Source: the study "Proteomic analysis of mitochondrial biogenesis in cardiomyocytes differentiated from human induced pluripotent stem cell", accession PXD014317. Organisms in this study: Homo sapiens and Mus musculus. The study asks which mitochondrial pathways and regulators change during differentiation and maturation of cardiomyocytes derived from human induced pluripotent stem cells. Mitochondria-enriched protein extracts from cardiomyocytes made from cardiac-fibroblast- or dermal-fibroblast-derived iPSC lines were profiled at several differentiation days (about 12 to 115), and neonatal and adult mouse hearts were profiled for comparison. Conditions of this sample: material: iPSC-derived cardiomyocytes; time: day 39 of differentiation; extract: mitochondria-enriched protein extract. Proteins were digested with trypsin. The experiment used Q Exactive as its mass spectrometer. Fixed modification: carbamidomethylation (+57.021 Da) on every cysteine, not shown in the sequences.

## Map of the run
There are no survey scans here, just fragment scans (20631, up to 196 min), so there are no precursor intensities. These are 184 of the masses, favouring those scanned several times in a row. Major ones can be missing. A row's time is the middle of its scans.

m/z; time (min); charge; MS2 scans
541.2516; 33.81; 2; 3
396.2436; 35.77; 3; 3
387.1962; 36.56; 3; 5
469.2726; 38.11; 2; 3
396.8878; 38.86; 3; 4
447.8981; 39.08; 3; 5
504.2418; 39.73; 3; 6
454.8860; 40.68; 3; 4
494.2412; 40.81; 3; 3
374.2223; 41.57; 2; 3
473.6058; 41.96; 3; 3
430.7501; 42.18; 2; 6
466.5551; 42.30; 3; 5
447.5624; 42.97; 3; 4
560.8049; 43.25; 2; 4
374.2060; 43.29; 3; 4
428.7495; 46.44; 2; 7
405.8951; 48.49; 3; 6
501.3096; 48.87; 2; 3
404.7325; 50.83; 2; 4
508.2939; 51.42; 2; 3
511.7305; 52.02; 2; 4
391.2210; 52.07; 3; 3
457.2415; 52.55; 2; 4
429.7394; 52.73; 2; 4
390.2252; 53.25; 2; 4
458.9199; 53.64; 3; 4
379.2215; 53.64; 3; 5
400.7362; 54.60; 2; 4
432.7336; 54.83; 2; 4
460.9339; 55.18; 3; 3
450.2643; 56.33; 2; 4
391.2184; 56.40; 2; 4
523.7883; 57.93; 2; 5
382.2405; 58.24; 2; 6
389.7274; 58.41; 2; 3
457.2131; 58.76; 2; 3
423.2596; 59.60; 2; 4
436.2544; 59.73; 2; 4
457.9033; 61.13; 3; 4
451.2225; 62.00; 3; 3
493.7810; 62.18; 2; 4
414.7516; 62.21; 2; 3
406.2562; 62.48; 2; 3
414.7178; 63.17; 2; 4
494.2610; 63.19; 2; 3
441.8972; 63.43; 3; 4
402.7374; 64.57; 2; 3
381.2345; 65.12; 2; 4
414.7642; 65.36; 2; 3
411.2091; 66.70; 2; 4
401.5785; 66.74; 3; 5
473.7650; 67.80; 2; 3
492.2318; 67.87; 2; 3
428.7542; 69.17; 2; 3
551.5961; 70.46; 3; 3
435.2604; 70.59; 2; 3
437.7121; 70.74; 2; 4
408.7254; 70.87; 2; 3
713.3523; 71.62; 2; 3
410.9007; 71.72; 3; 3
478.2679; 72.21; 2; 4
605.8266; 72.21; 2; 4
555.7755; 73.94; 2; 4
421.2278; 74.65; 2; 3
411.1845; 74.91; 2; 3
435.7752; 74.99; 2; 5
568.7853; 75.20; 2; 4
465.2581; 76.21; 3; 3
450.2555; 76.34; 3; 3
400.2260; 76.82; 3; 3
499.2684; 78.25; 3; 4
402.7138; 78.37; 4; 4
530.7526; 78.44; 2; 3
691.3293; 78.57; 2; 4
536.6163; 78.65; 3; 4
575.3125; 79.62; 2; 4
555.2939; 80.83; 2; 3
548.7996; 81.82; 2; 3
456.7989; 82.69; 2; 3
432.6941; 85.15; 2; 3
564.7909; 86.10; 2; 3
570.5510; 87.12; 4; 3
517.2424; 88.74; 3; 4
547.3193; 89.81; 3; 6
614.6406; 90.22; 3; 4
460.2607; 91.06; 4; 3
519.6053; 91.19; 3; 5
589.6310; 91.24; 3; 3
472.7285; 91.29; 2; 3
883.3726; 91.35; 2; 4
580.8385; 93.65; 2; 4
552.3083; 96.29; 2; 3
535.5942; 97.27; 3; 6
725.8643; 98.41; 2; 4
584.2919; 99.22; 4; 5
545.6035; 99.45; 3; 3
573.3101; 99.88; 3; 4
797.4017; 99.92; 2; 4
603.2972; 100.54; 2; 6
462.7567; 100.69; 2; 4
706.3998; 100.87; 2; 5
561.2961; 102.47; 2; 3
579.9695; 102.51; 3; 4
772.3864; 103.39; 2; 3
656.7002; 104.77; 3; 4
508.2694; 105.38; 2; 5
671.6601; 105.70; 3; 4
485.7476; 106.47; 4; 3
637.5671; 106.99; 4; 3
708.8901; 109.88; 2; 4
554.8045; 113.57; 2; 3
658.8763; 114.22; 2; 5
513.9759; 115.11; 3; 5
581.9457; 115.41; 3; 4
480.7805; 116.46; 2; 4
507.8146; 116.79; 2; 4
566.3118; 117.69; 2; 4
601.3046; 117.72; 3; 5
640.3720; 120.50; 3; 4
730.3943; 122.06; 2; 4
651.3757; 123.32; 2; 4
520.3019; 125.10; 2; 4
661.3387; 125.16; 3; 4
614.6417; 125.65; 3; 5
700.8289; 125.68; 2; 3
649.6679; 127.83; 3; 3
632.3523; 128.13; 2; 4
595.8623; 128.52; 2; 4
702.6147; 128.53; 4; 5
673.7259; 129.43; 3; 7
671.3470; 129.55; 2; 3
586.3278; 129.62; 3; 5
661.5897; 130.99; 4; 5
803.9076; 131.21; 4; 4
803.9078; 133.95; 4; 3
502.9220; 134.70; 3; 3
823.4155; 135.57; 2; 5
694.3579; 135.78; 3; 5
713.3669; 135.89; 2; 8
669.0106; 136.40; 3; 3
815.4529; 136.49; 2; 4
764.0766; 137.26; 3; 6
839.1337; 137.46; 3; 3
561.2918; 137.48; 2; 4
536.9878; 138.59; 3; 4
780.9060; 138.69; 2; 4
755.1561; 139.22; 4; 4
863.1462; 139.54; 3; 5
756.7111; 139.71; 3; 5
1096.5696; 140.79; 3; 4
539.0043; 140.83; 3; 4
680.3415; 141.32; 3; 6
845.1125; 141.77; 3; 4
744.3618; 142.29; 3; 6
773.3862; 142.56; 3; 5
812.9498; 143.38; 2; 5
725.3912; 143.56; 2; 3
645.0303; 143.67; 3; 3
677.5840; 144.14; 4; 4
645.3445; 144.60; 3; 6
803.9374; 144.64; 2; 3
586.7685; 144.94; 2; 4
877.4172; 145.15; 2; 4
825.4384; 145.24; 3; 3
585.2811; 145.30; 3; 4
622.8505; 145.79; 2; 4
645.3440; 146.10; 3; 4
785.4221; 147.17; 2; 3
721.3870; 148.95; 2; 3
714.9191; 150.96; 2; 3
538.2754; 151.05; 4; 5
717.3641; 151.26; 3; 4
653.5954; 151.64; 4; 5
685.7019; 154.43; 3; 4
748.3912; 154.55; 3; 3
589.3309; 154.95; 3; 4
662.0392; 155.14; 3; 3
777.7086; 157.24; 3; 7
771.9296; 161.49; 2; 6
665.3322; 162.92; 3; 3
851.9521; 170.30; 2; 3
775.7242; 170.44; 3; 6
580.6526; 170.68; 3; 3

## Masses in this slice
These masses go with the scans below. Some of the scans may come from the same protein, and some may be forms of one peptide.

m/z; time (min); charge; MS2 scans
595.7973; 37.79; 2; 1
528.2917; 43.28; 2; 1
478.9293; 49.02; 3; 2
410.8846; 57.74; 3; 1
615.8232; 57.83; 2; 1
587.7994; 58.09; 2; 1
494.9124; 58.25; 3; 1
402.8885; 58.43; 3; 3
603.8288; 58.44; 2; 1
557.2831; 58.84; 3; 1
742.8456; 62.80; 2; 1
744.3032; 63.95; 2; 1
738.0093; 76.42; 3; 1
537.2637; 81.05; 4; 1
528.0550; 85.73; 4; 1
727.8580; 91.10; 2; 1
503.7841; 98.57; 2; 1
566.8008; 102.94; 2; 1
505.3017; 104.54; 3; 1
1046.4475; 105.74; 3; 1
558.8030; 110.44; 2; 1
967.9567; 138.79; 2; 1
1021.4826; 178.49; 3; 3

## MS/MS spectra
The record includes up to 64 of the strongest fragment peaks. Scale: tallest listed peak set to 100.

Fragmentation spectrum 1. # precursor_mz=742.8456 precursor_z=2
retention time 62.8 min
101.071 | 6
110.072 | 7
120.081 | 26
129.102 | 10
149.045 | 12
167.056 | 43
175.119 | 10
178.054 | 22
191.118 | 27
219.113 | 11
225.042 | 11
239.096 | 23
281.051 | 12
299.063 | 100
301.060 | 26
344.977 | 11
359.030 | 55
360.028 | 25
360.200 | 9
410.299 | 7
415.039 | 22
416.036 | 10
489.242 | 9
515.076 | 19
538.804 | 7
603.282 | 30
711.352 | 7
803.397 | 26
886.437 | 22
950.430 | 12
Plausible peptides:
1. AFSTQM[+15.9949]SINEGQR | 99%
Source protein: Titin (TTN, Q8WZ42)
Peak annotations:
  101.071 immonium Q
  120.081 immonium F
  175.119 y1
  191.118 a2
  219.113 b2
  360.200 y3
  489.242 y4
  603.282 y5
  803.397 y7
  886.437 y8-CH4SO
  950.430 y8

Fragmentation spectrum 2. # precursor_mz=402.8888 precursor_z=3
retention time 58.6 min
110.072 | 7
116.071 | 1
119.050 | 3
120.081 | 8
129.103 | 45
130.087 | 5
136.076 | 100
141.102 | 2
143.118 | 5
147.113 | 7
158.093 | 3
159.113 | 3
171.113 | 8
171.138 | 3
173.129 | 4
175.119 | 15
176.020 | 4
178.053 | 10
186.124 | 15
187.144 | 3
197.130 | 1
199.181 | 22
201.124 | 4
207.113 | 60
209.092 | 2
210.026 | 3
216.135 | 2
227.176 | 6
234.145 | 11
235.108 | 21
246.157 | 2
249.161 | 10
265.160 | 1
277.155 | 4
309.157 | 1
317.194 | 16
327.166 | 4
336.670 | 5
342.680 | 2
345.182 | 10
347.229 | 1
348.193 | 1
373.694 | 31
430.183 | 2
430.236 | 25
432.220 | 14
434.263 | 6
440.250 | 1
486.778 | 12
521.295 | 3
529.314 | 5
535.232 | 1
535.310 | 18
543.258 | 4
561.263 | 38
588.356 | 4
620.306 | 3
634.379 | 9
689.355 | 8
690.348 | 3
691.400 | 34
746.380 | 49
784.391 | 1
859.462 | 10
Plausible peptides:
1. AYLLGKEDAAR | 99%
Source protein: Sequestosome-1 (SQSTM1, Q13501)
Peak annotations:
  136.076 immonium Y
  143.118 LG-CO internal
  158.093 y1-NH3
  171.113 LG internal
  175.119 y1
  186.124 GK internal
  199.181 LL-CO internal
  207.113 a2
  227.176 LL internal
  235.108 b2
  246.157 y2
  249.161 YL-CO internal
  277.155 YL internal
  317.194 y3
  336.670 y6-NH3^2+
  345.182 y6^2+
  348.193 b3
  373.694 y7^2+
  430.236 y8^2+
  432.220 y4
  486.778 y9^2+
  543.258 y5-H2O
  561.263 y5
  689.355 y6
  746.380 y7
  859.462 y8

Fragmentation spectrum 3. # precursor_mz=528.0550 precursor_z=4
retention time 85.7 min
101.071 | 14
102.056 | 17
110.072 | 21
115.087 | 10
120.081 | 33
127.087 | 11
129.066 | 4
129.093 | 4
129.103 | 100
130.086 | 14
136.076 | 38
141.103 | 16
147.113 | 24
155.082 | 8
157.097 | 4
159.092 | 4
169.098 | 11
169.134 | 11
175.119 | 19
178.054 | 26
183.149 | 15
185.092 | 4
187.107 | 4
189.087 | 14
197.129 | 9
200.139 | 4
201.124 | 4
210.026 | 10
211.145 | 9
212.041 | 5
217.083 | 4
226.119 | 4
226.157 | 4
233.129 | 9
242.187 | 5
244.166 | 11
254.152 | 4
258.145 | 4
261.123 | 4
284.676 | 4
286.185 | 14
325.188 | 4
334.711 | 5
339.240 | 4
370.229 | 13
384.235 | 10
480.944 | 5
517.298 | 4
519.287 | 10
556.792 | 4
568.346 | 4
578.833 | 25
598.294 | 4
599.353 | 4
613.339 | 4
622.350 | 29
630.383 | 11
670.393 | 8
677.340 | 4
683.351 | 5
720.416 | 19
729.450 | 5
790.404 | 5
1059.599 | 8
Plausible peptides:
1. APLKPYPVSPSDKVLIQEK | 99%
Source protein: Isoleucine--tRNA ligase, cytoplasmic (IARS1, P41252)
Peak annotations:
  101.071 immonium Q
  102.056 immonium E
  129.103 y1-H2O
  130.086 y1-NH3
  136.076 immonium Y
  141.103 a2
  147.113 y1
  169.098 b2
  197.129 b4-NH3^2+
  258.145 y2-H2O
  339.240 PLK internal
  517.298 y4
  578.833 y10^2+
  599.353 PLKPY internal
  613.339 y11-H2O^2+
  622.350 y11^2+
  630.383 y5
  670.393 b6
  720.416 y13^2+
  729.450 y6
  1059.599 y9

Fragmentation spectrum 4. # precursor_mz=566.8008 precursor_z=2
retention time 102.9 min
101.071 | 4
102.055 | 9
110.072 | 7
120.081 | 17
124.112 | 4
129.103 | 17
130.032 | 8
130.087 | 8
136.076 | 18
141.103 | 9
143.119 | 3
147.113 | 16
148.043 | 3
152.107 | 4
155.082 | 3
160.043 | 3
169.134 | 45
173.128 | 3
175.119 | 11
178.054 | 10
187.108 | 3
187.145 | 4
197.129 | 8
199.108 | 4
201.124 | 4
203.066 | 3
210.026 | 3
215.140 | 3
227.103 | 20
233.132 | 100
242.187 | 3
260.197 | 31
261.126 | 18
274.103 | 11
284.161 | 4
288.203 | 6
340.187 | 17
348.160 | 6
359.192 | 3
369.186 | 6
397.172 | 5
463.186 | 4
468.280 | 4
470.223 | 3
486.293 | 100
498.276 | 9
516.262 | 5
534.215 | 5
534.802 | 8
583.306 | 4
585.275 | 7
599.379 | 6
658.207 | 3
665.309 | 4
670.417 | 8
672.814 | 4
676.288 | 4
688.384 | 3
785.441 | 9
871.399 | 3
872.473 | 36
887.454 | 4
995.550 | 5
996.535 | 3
Plausible peptides:
1. M[+15.9949]ISDAIPELK | 99%
Source protein: Malate dehydrogenase, mitochondrial (MDH2, P40926)
Peak annotations:
  102.055 immonium E
  129.103 y1-H2O
  130.087 y1-NH3
  147.113 y1
  173.128 IS-CO internal
  197.129 b2-CH4SO
  199.108 PE-CO internal
  201.124 IS internal
  203.066 SD internal
  227.103 PE internal
  233.132 a2
  242.187 y2-H2O
  260.197 y2
  261.126 b2
  274.103 SDA internal
  284.161 b3-CH4SO
  340.187 IPE internal
  348.160 b3
  463.186 b4
  468.280 y4-H2O
  470.223 b5-CH4SO
  486.293 y4
  534.802 prec-CH4SO^2+
  583.306 b6-CH4SO
  599.379 y5
  670.417 y6
  785.441 y7
  872.473 y8

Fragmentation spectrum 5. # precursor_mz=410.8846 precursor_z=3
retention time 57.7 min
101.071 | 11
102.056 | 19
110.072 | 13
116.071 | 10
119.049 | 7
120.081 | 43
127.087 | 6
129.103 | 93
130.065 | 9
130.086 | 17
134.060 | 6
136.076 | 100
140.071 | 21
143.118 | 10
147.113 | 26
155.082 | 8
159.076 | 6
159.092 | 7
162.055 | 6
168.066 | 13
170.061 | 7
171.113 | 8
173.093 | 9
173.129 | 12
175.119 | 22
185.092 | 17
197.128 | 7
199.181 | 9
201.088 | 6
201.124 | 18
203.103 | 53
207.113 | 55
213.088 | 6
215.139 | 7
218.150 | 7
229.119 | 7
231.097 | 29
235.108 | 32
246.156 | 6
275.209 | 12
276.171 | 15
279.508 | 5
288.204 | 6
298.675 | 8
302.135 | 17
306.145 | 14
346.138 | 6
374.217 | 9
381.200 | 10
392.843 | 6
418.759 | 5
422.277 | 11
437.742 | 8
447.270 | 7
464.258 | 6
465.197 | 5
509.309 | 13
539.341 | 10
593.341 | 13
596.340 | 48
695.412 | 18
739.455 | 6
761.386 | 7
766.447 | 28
Plausible peptides:
1. TEAYAVSSFKK | 99%
Source protein: Titin (TTN, Q8WZ42)
Peak annotations:
  102.056 immonium E
  120.081 immonium F
  129.103 y1-H2O
  130.086 y1-NH3
  136.076 immonium Y
  143.118 AV-CO internal
  147.113 y1
  171.113 AV internal
  173.093 EA-CO internal
  201.088 EA internal
  203.103 a2
  207.113 AY-CO internal
  213.088 b2-H2O
  231.097 b2
  235.108 AY internal
  246.156 y4-H2O^2+
  275.209 y2
  276.171 FK internal
  298.675 y5^2+
  302.135 b3
  306.145 AYA internal
  422.277 y3
  465.197 b4
  509.309 y4
  596.340 y5
  695.412 y6
  766.447 y7

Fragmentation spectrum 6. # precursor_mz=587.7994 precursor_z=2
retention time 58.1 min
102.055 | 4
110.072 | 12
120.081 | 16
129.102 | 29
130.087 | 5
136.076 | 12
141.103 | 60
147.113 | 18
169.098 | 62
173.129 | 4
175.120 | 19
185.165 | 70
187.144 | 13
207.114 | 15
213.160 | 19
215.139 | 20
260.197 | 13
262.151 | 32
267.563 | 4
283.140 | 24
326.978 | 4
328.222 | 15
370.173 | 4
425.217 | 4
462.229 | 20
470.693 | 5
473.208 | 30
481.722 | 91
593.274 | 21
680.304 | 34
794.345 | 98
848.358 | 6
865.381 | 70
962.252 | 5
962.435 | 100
Plausible peptides:
1. VLPANSMAESR | 99%
Source protein: Plasma membrane calcium-transporting ATPase 4 (ATP2B4, P23634)
Peak annotations:
  102.055 immonium E
  141.103 PA-CO internal
  169.098 PA internal
  175.120 y1
  185.165 a2
  213.160 b2
  262.151 y2
  283.140 PAN internal
  370.173 PANS internal
  462.229 y4
  473.208 y9-NH3^2+
  481.722 y9^2+
  593.274 y5
  680.304 y6
  794.345 y7
  848.358 y8-NH3
  865.381 y8
  962.435 y9

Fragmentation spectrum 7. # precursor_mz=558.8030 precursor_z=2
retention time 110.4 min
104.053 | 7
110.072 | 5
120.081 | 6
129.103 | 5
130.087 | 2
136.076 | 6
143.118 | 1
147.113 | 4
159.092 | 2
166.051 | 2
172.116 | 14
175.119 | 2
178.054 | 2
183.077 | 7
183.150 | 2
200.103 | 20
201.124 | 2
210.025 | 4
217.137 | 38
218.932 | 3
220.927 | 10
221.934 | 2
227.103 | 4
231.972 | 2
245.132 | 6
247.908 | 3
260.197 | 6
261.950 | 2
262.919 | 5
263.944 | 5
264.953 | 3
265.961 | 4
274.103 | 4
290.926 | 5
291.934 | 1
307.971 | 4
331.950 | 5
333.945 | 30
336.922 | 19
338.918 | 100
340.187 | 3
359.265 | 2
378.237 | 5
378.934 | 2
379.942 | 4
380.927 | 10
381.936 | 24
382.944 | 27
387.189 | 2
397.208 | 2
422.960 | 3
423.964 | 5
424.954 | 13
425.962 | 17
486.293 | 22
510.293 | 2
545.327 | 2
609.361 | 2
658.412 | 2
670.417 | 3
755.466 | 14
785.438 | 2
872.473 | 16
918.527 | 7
Relative to scan 4, the neutral mass is about 16.00 Da lighter. The peaks in common include scan 4's y1, y2, y4, y6, y7 and y8. Shifted by that mass: scan 4's b2 to 245.132.
Plausible peptides:
1. MISDAIPELK | 99%
Source protein: Malate dehydrogenase, mitochondrial (MDH2, P40926)
Peak annotations:
  104.053 immonium M
  129.103 y1-H2O
  130.087 y1-NH3
  147.113 y1
  217.137 a2
  245.132 b2
  260.197 y2
  486.293 y4
  670.417 y6
  785.438 y7
  872.473 y8
Further peaks fit a co-eluting peptide: AQYPIADLVK, 2+, precursor 559.32. Ions: b2 200.103, y3 359.265, y5 545.327, y6 658.412, y7 755.466, y8 918.527

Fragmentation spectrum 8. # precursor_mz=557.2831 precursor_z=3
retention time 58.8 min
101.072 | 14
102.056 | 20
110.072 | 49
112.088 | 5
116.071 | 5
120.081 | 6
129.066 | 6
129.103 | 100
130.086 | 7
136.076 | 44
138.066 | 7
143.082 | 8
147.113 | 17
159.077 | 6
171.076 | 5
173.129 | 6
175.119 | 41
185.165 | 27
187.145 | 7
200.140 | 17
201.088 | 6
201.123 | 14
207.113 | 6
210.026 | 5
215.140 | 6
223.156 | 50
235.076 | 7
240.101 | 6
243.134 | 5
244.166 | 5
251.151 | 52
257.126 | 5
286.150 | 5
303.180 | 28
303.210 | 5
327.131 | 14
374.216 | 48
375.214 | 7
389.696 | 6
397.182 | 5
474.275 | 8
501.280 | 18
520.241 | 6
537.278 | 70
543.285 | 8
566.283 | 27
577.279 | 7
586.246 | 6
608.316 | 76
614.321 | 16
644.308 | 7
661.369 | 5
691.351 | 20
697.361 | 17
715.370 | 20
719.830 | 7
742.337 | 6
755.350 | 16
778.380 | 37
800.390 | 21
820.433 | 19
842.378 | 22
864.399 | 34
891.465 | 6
Plausible peptides:
1. AKAGAGSATLSM[+15.9949]AYAGAR | 99%
Source protein: Malate dehydrogenase, mitochondrial (MDH2, P40926)
Peak annotations:
  112.088 immonium R-NH3
  136.076 immonium Y
  175.119 y1
  200.140 b2
  257.126 AGAG internal
  286.150 y3-NH3
  303.180 y3
  374.216 y4
  520.241 y10-NH3^2+
  537.278 y5
  543.285 b7
  608.316 y6
  614.321 b8
  691.351 y7-CH4SO
  697.361 b9-H2O
  715.370 b9
  755.350 y7
  778.380 y8-CH4SO
  842.378 y8
  891.465 y9-CH4SO

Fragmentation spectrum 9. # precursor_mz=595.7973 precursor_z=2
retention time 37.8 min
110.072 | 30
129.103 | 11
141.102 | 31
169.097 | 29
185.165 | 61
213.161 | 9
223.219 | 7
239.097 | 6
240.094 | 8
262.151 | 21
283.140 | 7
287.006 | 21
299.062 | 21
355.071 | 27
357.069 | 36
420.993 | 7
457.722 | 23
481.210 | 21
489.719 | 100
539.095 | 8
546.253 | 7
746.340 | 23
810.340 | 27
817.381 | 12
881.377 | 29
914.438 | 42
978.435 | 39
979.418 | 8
Against scan 6, this peptide measures about 16.00 Da heavier. Shared peaks include scan 6's b2 and y2. Shifted by that mass, divided by the ion's charge: that scan's y7 to 810.340, y8 to 881.377, y9 to 978.435, y9^2+ to 489.719.
Plausible peptides:
1. VLPANSM[+15.9949]AESR | 99%
Source protein: Plasma membrane calcium-transporting ATPase 4 (ATP2B4, P23634)
Peak annotations:
  141.102 PA-CO internal
  169.097 PA internal
  185.165 a2
  213.161 b2
  262.151 y2
  283.140 PAN internal
  457.722 y9-CH4SO^2+
  481.210 y9-NH3^2+
  489.719 y9^2+
  746.340 y7-CH4SO
  810.340 y7
  817.381 y8-CH4SO
  881.377 y8
  914.438 y9-CH4SO
  978.435 y9

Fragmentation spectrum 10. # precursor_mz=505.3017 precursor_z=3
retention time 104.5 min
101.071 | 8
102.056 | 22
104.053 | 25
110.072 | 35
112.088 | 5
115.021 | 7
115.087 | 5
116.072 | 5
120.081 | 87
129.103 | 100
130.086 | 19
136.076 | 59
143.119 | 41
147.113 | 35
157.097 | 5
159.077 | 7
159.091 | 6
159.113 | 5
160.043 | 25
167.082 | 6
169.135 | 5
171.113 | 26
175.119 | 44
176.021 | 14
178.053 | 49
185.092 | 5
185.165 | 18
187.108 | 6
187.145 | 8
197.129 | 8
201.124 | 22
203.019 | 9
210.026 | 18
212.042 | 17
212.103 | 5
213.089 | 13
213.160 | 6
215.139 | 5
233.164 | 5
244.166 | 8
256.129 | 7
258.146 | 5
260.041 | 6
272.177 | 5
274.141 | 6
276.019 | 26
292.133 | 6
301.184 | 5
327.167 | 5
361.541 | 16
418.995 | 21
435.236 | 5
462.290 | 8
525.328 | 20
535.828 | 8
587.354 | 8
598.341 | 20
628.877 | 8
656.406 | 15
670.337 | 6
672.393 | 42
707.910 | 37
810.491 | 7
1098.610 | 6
Plausible peptides:
1. VASSVFITLAPPRR | 99%
Source protein: Filamin-binding LIM protein 1 (FBLIM1, Q8WUP2)
Peak annotations:
  112.088 immonium R-NH3
  120.081 immonium F
  143.119 a2
  171.113 b2
  175.119 y1
  256.129 SSV-H2O internal
  258.146 b3
  274.141 SSV internal
  327.167 b4-H2O
  462.290 y8^2+
  525.328 y4
  535.828 y9^2+
  628.877 y11^2+
  672.393 y12^2+
  707.910 y13^2+
  810.491 y7

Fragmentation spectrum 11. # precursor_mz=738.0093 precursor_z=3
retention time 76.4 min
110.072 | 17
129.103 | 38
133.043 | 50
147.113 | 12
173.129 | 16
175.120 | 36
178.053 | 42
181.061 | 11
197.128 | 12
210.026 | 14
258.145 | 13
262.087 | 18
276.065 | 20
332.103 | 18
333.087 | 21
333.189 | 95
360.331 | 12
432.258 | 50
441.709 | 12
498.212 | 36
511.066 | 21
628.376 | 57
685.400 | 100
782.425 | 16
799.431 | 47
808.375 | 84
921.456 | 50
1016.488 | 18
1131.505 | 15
Plausible peptides:
1. NM[+15.9949]VHPNVICDGCNGPVVGTR | 99%
Source protein: Sequestosome-1 (SQSTM1, Q13501)
Peak annotations:
  110.072 immonium H
  133.043 immonium C(cam)
  175.120 y1
  197.128 PV internal
  258.145 VGT internal
  262.087 b2
  276.065 CD internal
  332.103 GCN internal
  333.087 CDG internal
  333.189 y3
  432.258 y4
  498.212 b4
  628.376 y6
  685.400 y7
  782.425 y8-NH3
  799.431 y8
  808.375 b7
  921.456 b8
  1016.488 y10
  1131.505 y11

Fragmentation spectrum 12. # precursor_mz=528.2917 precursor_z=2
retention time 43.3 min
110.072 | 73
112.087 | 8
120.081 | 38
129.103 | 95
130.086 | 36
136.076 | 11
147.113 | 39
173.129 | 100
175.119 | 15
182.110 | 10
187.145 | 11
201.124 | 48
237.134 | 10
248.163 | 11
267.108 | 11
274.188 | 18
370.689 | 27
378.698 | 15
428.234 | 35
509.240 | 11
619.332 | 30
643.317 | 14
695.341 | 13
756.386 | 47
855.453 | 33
Plausible peptides:
1. SIVHEEITK | 99%
Source protein: Titin (TTN, Q8WZ42)
Peak annotations:
  110.072 immonium H
  129.103 y1-H2O
  130.086 y1-NH3
  147.113 y1
  173.129 a2
  201.124 b2
  237.134 y4-NH3^2+
  248.163 y2
  267.108 HE internal
  378.698 y6^2+
  428.234 y7^2+
  509.240 HEEI internal
  619.332 y5
  695.341 b6
  756.386 y6
  855.453 y7

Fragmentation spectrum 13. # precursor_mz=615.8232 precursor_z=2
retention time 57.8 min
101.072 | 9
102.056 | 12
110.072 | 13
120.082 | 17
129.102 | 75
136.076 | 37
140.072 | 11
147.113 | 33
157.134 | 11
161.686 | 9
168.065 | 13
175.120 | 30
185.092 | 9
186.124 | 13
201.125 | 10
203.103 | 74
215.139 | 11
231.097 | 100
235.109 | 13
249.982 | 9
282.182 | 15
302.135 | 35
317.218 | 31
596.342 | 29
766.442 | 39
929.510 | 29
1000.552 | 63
Same neutral mass as scan 5, at another charge and at about the same time. The peaks in common include scan 5's b2, b3, y1, y5 and y7.
Plausible peptides:
1. TEAYAVSSFKK | 99%
Source protein: Titin (TTN, Q8WZ42)
Peak annotations:
  102.056 immonium E
  120.082 immonium F
  129.102 y1-H2O
  136.076 immonium Y
  147.113 y1
  203.103 a2
  231.097 b2
  235.109 AY internal
  302.135 b3
  596.342 y5
  766.442 y7
  929.510 y8
  1000.552 y9

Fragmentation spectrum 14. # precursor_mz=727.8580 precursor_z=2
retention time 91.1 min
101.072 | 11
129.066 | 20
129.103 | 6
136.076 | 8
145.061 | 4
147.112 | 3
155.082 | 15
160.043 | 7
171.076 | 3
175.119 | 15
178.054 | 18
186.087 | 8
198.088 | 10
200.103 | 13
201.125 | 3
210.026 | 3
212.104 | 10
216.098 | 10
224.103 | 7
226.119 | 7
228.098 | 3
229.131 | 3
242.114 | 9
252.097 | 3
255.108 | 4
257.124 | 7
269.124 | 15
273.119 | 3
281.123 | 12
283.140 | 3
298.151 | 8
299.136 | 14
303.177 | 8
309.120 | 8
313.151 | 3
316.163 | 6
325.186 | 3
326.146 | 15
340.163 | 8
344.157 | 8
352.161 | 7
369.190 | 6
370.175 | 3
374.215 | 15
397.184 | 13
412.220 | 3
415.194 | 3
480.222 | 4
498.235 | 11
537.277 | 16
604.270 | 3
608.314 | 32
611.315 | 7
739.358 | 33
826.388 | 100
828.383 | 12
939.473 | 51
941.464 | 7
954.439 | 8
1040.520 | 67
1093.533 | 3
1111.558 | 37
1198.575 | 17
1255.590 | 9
Against scan 8, the neutral mass is about 215.13 Da lighter. Recurring here: scan 8's y1, y3, y4, y5 and y6.
Plausible peptides:
1. AGAGSATLSMAYAGAR | 99%
Source protein: Malate dehydrogenase, mitochondrial (MDH2, P40926)
Peak annotations:
  101.072 a2
  129.066 b2
  136.076 immonium Y
  145.061 GS internal
  175.119 y1
  186.087 GAG internal
  198.088 AGS-H2O internal
  200.103 b3
  201.125 LS internal
  216.098 AGS internal
  229.131 y2-NH3
  257.124 b4
  273.119 GAGS internal
  303.177 y3
  316.163 a5
  326.146 b5-H2O
  344.157 b5
  374.215 y4
  397.184 b6-H2O
  415.194 b6
  498.235 b7-H2O
  537.277 y5
  608.314 y6
  611.315 b8-H2O
  739.358 y7
  826.388 y8
  939.473 y9
  1040.520 y10
  1111.558 y11

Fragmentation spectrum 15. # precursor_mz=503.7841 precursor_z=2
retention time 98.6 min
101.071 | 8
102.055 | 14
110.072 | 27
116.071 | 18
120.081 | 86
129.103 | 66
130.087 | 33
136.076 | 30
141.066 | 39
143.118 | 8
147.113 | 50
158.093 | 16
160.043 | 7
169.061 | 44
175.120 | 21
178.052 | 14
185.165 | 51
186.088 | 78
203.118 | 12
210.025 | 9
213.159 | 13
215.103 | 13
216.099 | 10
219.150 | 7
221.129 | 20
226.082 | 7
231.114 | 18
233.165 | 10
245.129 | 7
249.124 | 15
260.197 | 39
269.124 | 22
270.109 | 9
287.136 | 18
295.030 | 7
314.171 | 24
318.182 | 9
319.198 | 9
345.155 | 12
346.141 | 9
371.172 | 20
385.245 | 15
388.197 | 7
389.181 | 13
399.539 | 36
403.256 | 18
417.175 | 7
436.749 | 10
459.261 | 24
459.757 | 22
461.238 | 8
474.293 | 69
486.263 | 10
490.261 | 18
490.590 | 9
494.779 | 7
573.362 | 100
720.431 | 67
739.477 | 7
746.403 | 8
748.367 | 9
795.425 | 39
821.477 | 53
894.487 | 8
Plausible peptides:
1. ANTFVAE[+14.0157]LK | 90%
Source protein: Malate dehydrogenase, mitochondrial (MDH2, P40926)
Peak annotations:
  120.081 immonium F
  129.103 y1-H2O
  130.087 y1-NH3
  147.113 y1
  158.093 a2
  169.061 b2-NH3
  186.088 b2
  215.103 AE[+14.0157] internal
  216.099 NT internal
  221.129 TF-CO internal
  231.114 TF-H2O internal
  249.124 TF internal
  260.197 y2
  269.124 b3-H2O
  270.109 b3-NH3
  287.136 b3
  314.171 VAE[+14.0157] internal
  318.182 FVA internal
  385.245 y3-H2O
  403.256 y3
  417.175 b4-NH3
  459.261 y8-H2O^2+
  461.238 FVAE[+14.0157] internal
  474.293 y4
  494.779 prec-H2O^2+
  573.362 y5
  720.431 y6
  821.477 y7

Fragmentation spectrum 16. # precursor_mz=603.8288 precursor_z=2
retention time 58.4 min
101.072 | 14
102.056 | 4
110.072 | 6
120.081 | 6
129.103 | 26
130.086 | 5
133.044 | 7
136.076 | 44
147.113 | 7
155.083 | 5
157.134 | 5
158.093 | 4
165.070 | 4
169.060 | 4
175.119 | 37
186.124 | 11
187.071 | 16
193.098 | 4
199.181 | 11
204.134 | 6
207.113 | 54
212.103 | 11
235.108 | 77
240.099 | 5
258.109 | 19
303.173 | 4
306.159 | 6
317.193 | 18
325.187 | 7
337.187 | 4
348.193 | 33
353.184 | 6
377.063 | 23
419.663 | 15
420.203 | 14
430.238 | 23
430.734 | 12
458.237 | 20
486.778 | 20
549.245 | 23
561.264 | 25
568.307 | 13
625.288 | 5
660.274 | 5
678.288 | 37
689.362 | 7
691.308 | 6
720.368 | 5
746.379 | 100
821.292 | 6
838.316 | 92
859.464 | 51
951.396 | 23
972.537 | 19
Same neutral mass as scan 2, in a different charge state and at about the same time. Recurring here: that scan's y1, y3, y5, y6, y7, y8, y8^2+ and y9^2+.
Plausible peptides:
1. AYLLGKEDAAR | 99%
Source protein: Sequestosome-1 (SQSTM1, Q13501)
Peak annotations:
  102.056 immonium E
  136.076 immonium Y
  158.093 y1-NH3
  175.119 y1
  186.124 GK internal
  207.113 a2
  235.108 b2
  317.193 y3
  348.193 b3
  430.238 y8^2+
  486.778 y9^2+
  561.264 y5
  568.307 y10^2+
  689.362 y6
  746.379 y7
  859.464 y8
Further peaks fit a co-eluting peptide: EGALCEENMR, 2+, precursor 604.76. Ions: b2 187.071, b3 258.109, y2 306.159, y3 420.203, y4 549.245, y5 678.288, y6 838.316

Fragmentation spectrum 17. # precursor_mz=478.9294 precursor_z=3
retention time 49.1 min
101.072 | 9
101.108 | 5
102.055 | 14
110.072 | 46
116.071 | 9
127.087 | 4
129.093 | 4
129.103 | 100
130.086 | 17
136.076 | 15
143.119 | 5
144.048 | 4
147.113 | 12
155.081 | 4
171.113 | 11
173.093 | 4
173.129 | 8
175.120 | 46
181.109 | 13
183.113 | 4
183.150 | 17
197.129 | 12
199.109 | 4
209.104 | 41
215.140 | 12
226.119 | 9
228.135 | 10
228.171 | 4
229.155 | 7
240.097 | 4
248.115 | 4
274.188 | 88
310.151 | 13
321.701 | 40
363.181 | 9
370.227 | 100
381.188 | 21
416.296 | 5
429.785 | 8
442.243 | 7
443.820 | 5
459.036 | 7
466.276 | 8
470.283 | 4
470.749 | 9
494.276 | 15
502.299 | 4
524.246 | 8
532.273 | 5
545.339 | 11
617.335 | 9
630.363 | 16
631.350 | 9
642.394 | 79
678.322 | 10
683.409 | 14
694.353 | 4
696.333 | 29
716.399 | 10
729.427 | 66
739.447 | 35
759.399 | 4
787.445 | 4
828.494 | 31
Plausible peptides:
1. HATAISDPPELKR | 99%
Source protein: Nebulette (NEBL, O76041)
Peak annotations:
  101.108 immonium K
  102.055 immonium E
  110.072 immonium H
  155.081 AT-H2O internal
  173.093 AT internal
  175.120 y1
  181.109 a2
  209.104 b2
  310.151 b3
  321.701 y5^2+
  363.181 b4-H2O
  370.227 y6^2+
  381.188 b4
  416.296 y3
  466.276 a5
  494.276 b5
  545.339 y4
  642.394 y5
  678.322 b7-H2O
  696.333 b7
  739.447 y6

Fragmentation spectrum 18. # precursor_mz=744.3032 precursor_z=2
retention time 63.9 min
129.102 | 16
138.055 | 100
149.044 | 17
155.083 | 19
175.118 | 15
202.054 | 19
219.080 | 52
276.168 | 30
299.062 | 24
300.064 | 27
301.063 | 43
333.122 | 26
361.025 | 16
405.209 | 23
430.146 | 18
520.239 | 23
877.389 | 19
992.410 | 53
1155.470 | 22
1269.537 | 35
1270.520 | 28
Plausible peptides:
1. AM[+15.9949]NYDEEVDETR | 99%
Source protein: Titin (TTN, Q8WZ42)
Peak annotations:
  155.083 b2-CH4SO
  175.118 y1
  219.080 b2
  276.168 y2
  333.122 b3
  405.209 y3
  520.239 y4
  877.389 y7
  992.410 y8
  1155.470 y9
  1269.537 y10

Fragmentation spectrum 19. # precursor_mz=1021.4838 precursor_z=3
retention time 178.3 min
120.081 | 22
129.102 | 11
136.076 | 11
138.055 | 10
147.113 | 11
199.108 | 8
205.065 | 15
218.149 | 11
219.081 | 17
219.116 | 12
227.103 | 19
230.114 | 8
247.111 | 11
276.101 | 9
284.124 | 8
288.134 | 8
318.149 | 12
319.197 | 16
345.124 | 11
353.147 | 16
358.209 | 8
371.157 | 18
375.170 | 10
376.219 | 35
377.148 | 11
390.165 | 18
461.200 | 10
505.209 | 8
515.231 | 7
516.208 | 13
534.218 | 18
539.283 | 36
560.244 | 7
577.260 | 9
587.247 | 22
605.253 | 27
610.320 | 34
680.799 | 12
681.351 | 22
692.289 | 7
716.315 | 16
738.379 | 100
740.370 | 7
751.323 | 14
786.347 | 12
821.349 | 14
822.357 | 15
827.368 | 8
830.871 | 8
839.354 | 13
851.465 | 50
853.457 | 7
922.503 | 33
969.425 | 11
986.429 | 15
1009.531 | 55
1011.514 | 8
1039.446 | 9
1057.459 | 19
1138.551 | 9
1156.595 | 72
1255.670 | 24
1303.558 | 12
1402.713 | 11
Plausible peptides:
1. SGPEYASFFAVM[+15.9949]GASAAM[+15.9949]VFSALGAAYGTAK | 99%
Source protein: V-type proton ATPase 16 kDa proteolipid subunit c (ATP6V0C, P27449)
Peak annotations:
  120.081 immonium F
  129.102 y1-H2O
  136.076 immonium Y
  147.113 y1
  199.108 PE-CO internal
  205.065 M[+15.9949]G internal
  218.149 y2
  219.081 AM[+15.9949] internal
  219.116 VM[+15.9949]-CO internal
  227.103 PE internal
  230.114 ASA internal
  247.111 VM[+15.9949] internal
  276.101 M[+15.9949]GA internal
  284.124 GPE internal
  318.149 AVM[+15.9949] internal
  319.197 y3
  353.147 b4-H2O
  358.209 y4-H2O
  371.157 b4
  375.170 AVM[+15.9949]G internal
  376.219 y4
  377.148 SAAM[+15.9949] internal
  390.165 PEY internal
  461.200 PEYA internal
  516.208 b5-H2O
  534.218 b5
  539.283 y5
  577.260 a6
  587.247 b6-H2O
  605.253 b6
  610.320 y6
  681.351 y7
  692.289 b7
  738.379 y8
  821.349 b8-H2O
  839.354 b8
  851.465 y9
  922.503 y10
  986.429 b9
  1009.531 y11
  1039.446 b10-H2O
  1057.459 b10
  1156.595 y12
  1255.670 y13
  1303.558 b12
  1402.713 y14

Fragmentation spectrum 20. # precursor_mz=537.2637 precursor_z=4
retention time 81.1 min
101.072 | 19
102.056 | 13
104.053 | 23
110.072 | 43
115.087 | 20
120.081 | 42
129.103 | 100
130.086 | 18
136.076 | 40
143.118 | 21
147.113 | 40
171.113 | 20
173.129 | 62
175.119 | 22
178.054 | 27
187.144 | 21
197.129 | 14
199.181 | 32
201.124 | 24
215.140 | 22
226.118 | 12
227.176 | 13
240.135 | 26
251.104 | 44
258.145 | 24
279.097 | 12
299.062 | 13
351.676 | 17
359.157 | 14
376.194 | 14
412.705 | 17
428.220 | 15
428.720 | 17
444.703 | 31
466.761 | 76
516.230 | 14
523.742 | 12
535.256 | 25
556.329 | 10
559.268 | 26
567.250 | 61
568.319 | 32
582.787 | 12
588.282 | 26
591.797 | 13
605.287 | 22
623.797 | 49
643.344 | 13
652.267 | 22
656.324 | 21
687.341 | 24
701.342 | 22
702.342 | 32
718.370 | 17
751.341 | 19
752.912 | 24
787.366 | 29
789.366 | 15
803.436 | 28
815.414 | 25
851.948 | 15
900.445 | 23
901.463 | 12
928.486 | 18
Plausible peptides:
1. SLDKDPMLLSGTHVM[+15.9949]EGSGR | 99%
Source protein: Plasma membrane calcium-transporting ATPase 4 (ATP2B4, P23634)
Peak annotations:
  102.056 immonium E
  104.053 immonium M
  110.072 immonium H
  173.129 a2
  175.119 y1
  201.124 b2
  240.135 LSG-H2O internal
  258.145 LSG internal
  359.157 DKD internal
  376.194 y4
  412.705 y8-CH4SO^2+
  444.703 y8^2+
  523.742 y10^2+
  535.256 y11-CH4SO^2+
  559.268 b5
  567.250 y11^2+
  591.797 y12-CH4SO^2+
  623.797 y12^2+
  652.267 y6
  656.324 b6
  687.341 y7-CH4SO
  751.341 y7
  787.366 b7
  900.445 b8

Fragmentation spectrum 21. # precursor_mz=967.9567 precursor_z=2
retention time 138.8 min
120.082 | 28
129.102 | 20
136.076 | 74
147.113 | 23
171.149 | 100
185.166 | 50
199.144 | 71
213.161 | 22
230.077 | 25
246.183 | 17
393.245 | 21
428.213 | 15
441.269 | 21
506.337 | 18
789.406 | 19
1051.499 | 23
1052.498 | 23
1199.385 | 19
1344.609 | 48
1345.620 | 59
Plausible peptides:
1. VVNDYGEDSSYAELFVK | 90%
Source protein: Titin (TTN, Q8WZ42)
Peak annotations:
  120.082 immonium F
  129.102 y1-H2O
  136.076 immonium Y
  147.113 y1
  171.149 a2
  199.144 b2
  230.077 ND internal
  246.183 y2
  393.245 y3
  428.213 b4
  506.337 y4
  1344.609 y12
  1345.620 y12 isotope

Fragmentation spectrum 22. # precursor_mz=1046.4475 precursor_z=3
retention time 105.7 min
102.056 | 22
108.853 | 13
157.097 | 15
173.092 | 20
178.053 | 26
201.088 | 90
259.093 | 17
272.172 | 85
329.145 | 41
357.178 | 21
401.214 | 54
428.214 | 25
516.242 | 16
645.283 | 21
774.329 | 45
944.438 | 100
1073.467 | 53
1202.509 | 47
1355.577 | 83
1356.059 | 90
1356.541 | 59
Plausible peptides:
1. AEVGAPLSPDHSEEEEEEEEGLEEDEPR | 90%
Source protein: Sarcoplasmic reticulum histidine-rich calcium-binding protein (HRC, P23327)
Peak annotations:
  102.056 immonium E
  157.097 VG internal
  173.092 a2
  201.088 b2
  259.093 EE internal
  272.172 y2
  357.178 b4
  401.214 y3
  428.214 b5
  516.242 y4
  645.283 y5
  774.329 y6
  944.438 y8
  1073.467 y9
  1202.509 y10
  1355.577 y23^2+

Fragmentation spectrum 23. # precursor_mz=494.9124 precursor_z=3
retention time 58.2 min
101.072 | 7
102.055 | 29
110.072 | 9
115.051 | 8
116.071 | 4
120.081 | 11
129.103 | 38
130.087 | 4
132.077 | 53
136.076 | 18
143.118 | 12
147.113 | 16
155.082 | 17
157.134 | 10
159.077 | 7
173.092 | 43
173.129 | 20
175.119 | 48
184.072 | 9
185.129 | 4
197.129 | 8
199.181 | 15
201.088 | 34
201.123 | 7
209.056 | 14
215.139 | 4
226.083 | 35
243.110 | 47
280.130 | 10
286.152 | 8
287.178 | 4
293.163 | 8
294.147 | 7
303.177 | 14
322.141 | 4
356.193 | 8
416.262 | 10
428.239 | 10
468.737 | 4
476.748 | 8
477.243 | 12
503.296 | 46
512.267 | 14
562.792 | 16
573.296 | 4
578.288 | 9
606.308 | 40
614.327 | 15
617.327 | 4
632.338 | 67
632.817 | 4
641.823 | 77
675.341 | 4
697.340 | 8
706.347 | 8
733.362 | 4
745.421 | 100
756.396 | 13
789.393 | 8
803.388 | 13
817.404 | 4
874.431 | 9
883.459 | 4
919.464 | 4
Plausible peptides:
1. AEASTSYAELRER | 99%
Source protein: Titin (TTN, Q8WZ42)
Peak annotations:
  102.055 immonium E
  136.076 immonium Y
  173.092 a2
  175.119 y1
  201.088 b2
  286.152 y2-H2O
  287.178 y4^2+
  322.141 SYA internal
  512.267 y8^2+
  562.792 y9^2+
  606.308 y10^2+
  632.817 y11-H2O^2+
  641.823 y11^2+
  697.340 y12-H2O^2+
  706.347 y12^2+
  756.396 y6-NH3
  919.464 y7-NH3

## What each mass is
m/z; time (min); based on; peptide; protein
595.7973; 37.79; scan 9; VLPANSM[+15.9949]AESR; ATP2B4
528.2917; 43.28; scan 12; SIVHEEITK; TTN
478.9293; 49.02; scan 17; HATAISDPPELKR; NEBL
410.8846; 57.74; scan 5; TEAYAVSSFKK; TTN
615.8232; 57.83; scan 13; TEAYAVSSFKK; TTN
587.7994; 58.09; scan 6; VLPANSMAESR; ATP2B4
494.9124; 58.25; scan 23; AEASTSYAELRER; TTN
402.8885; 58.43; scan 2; AYLLGKEDAAR; SQSTM1
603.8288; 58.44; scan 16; AYLLGKEDAAR; SQSTM1
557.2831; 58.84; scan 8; AKAGAGSATLSM[+15.9949]AYAGAR; MDH2
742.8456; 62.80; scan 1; AFSTQM[+15.9949]SINEGQR; TTN
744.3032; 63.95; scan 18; AM[+15.9949]NYDEEVDETR; TTN
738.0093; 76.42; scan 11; NM[+15.9949]VHPNVICDGCNGPVVGTR; SQSTM1
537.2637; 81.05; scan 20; SLDKDPMLLSGTHVM[+15.9949]EGSGR; ATP2B4
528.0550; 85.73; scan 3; APLKPYPVSPSDKVLIQEK; IARS1
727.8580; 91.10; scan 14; AGAGSATLSMAYAGAR; MDH2
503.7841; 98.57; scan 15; ANTFVAE[+14.0157]LK; MDH2
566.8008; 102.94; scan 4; M[+15.9949]ISDAIPELK; MDH2
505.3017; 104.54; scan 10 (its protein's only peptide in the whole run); VASSVFITLAPPRR; FBLIM1 (rests on one peptide)
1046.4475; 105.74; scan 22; AEVGAPLSPDHSEEEEEEEEGLEEDEPR; HRC
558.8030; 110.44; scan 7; MISDAIPELK; MDH2
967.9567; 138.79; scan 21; VVNDYGEDSSYAELFVK; TTN
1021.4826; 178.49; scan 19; SGPEYASFFAVM[+15.9949]GASAAM[+15.9949]VFSALGAAYGTAK; ATP6V0C

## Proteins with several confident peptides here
- Scans 1, 5, 12, 13, 18, 21 and 23: 6 peptides of Titin (TTN, Q8WZ42). These scans cover residues 32148-32159, 32570-32586, 33096-33108, 33418-33428, 33946-33954 and 33970-33982 of its 34350 residues.
- Scans 2, 11 and 16: 2 peptides of Sequestosome-1 (SQSTM1, Q13501). These scans cover residues 8-18 and 120-139 of its 440 residues.
- Scans 4, 7, 8, 14 and 15: 4 peptides of Malate dehydrogenase, mitochondrial (MDH2, P40926). These scans cover residues 177-185, 240-257 and 315-324 of its 338 residues.
- Scans 6, 9 and 20: 2 peptides of Plasma membrane calcium-transporting ATPase 4 (ATP2B4, P23634). These scans cover residues 8-18 and 249-268 of its 1241 residues.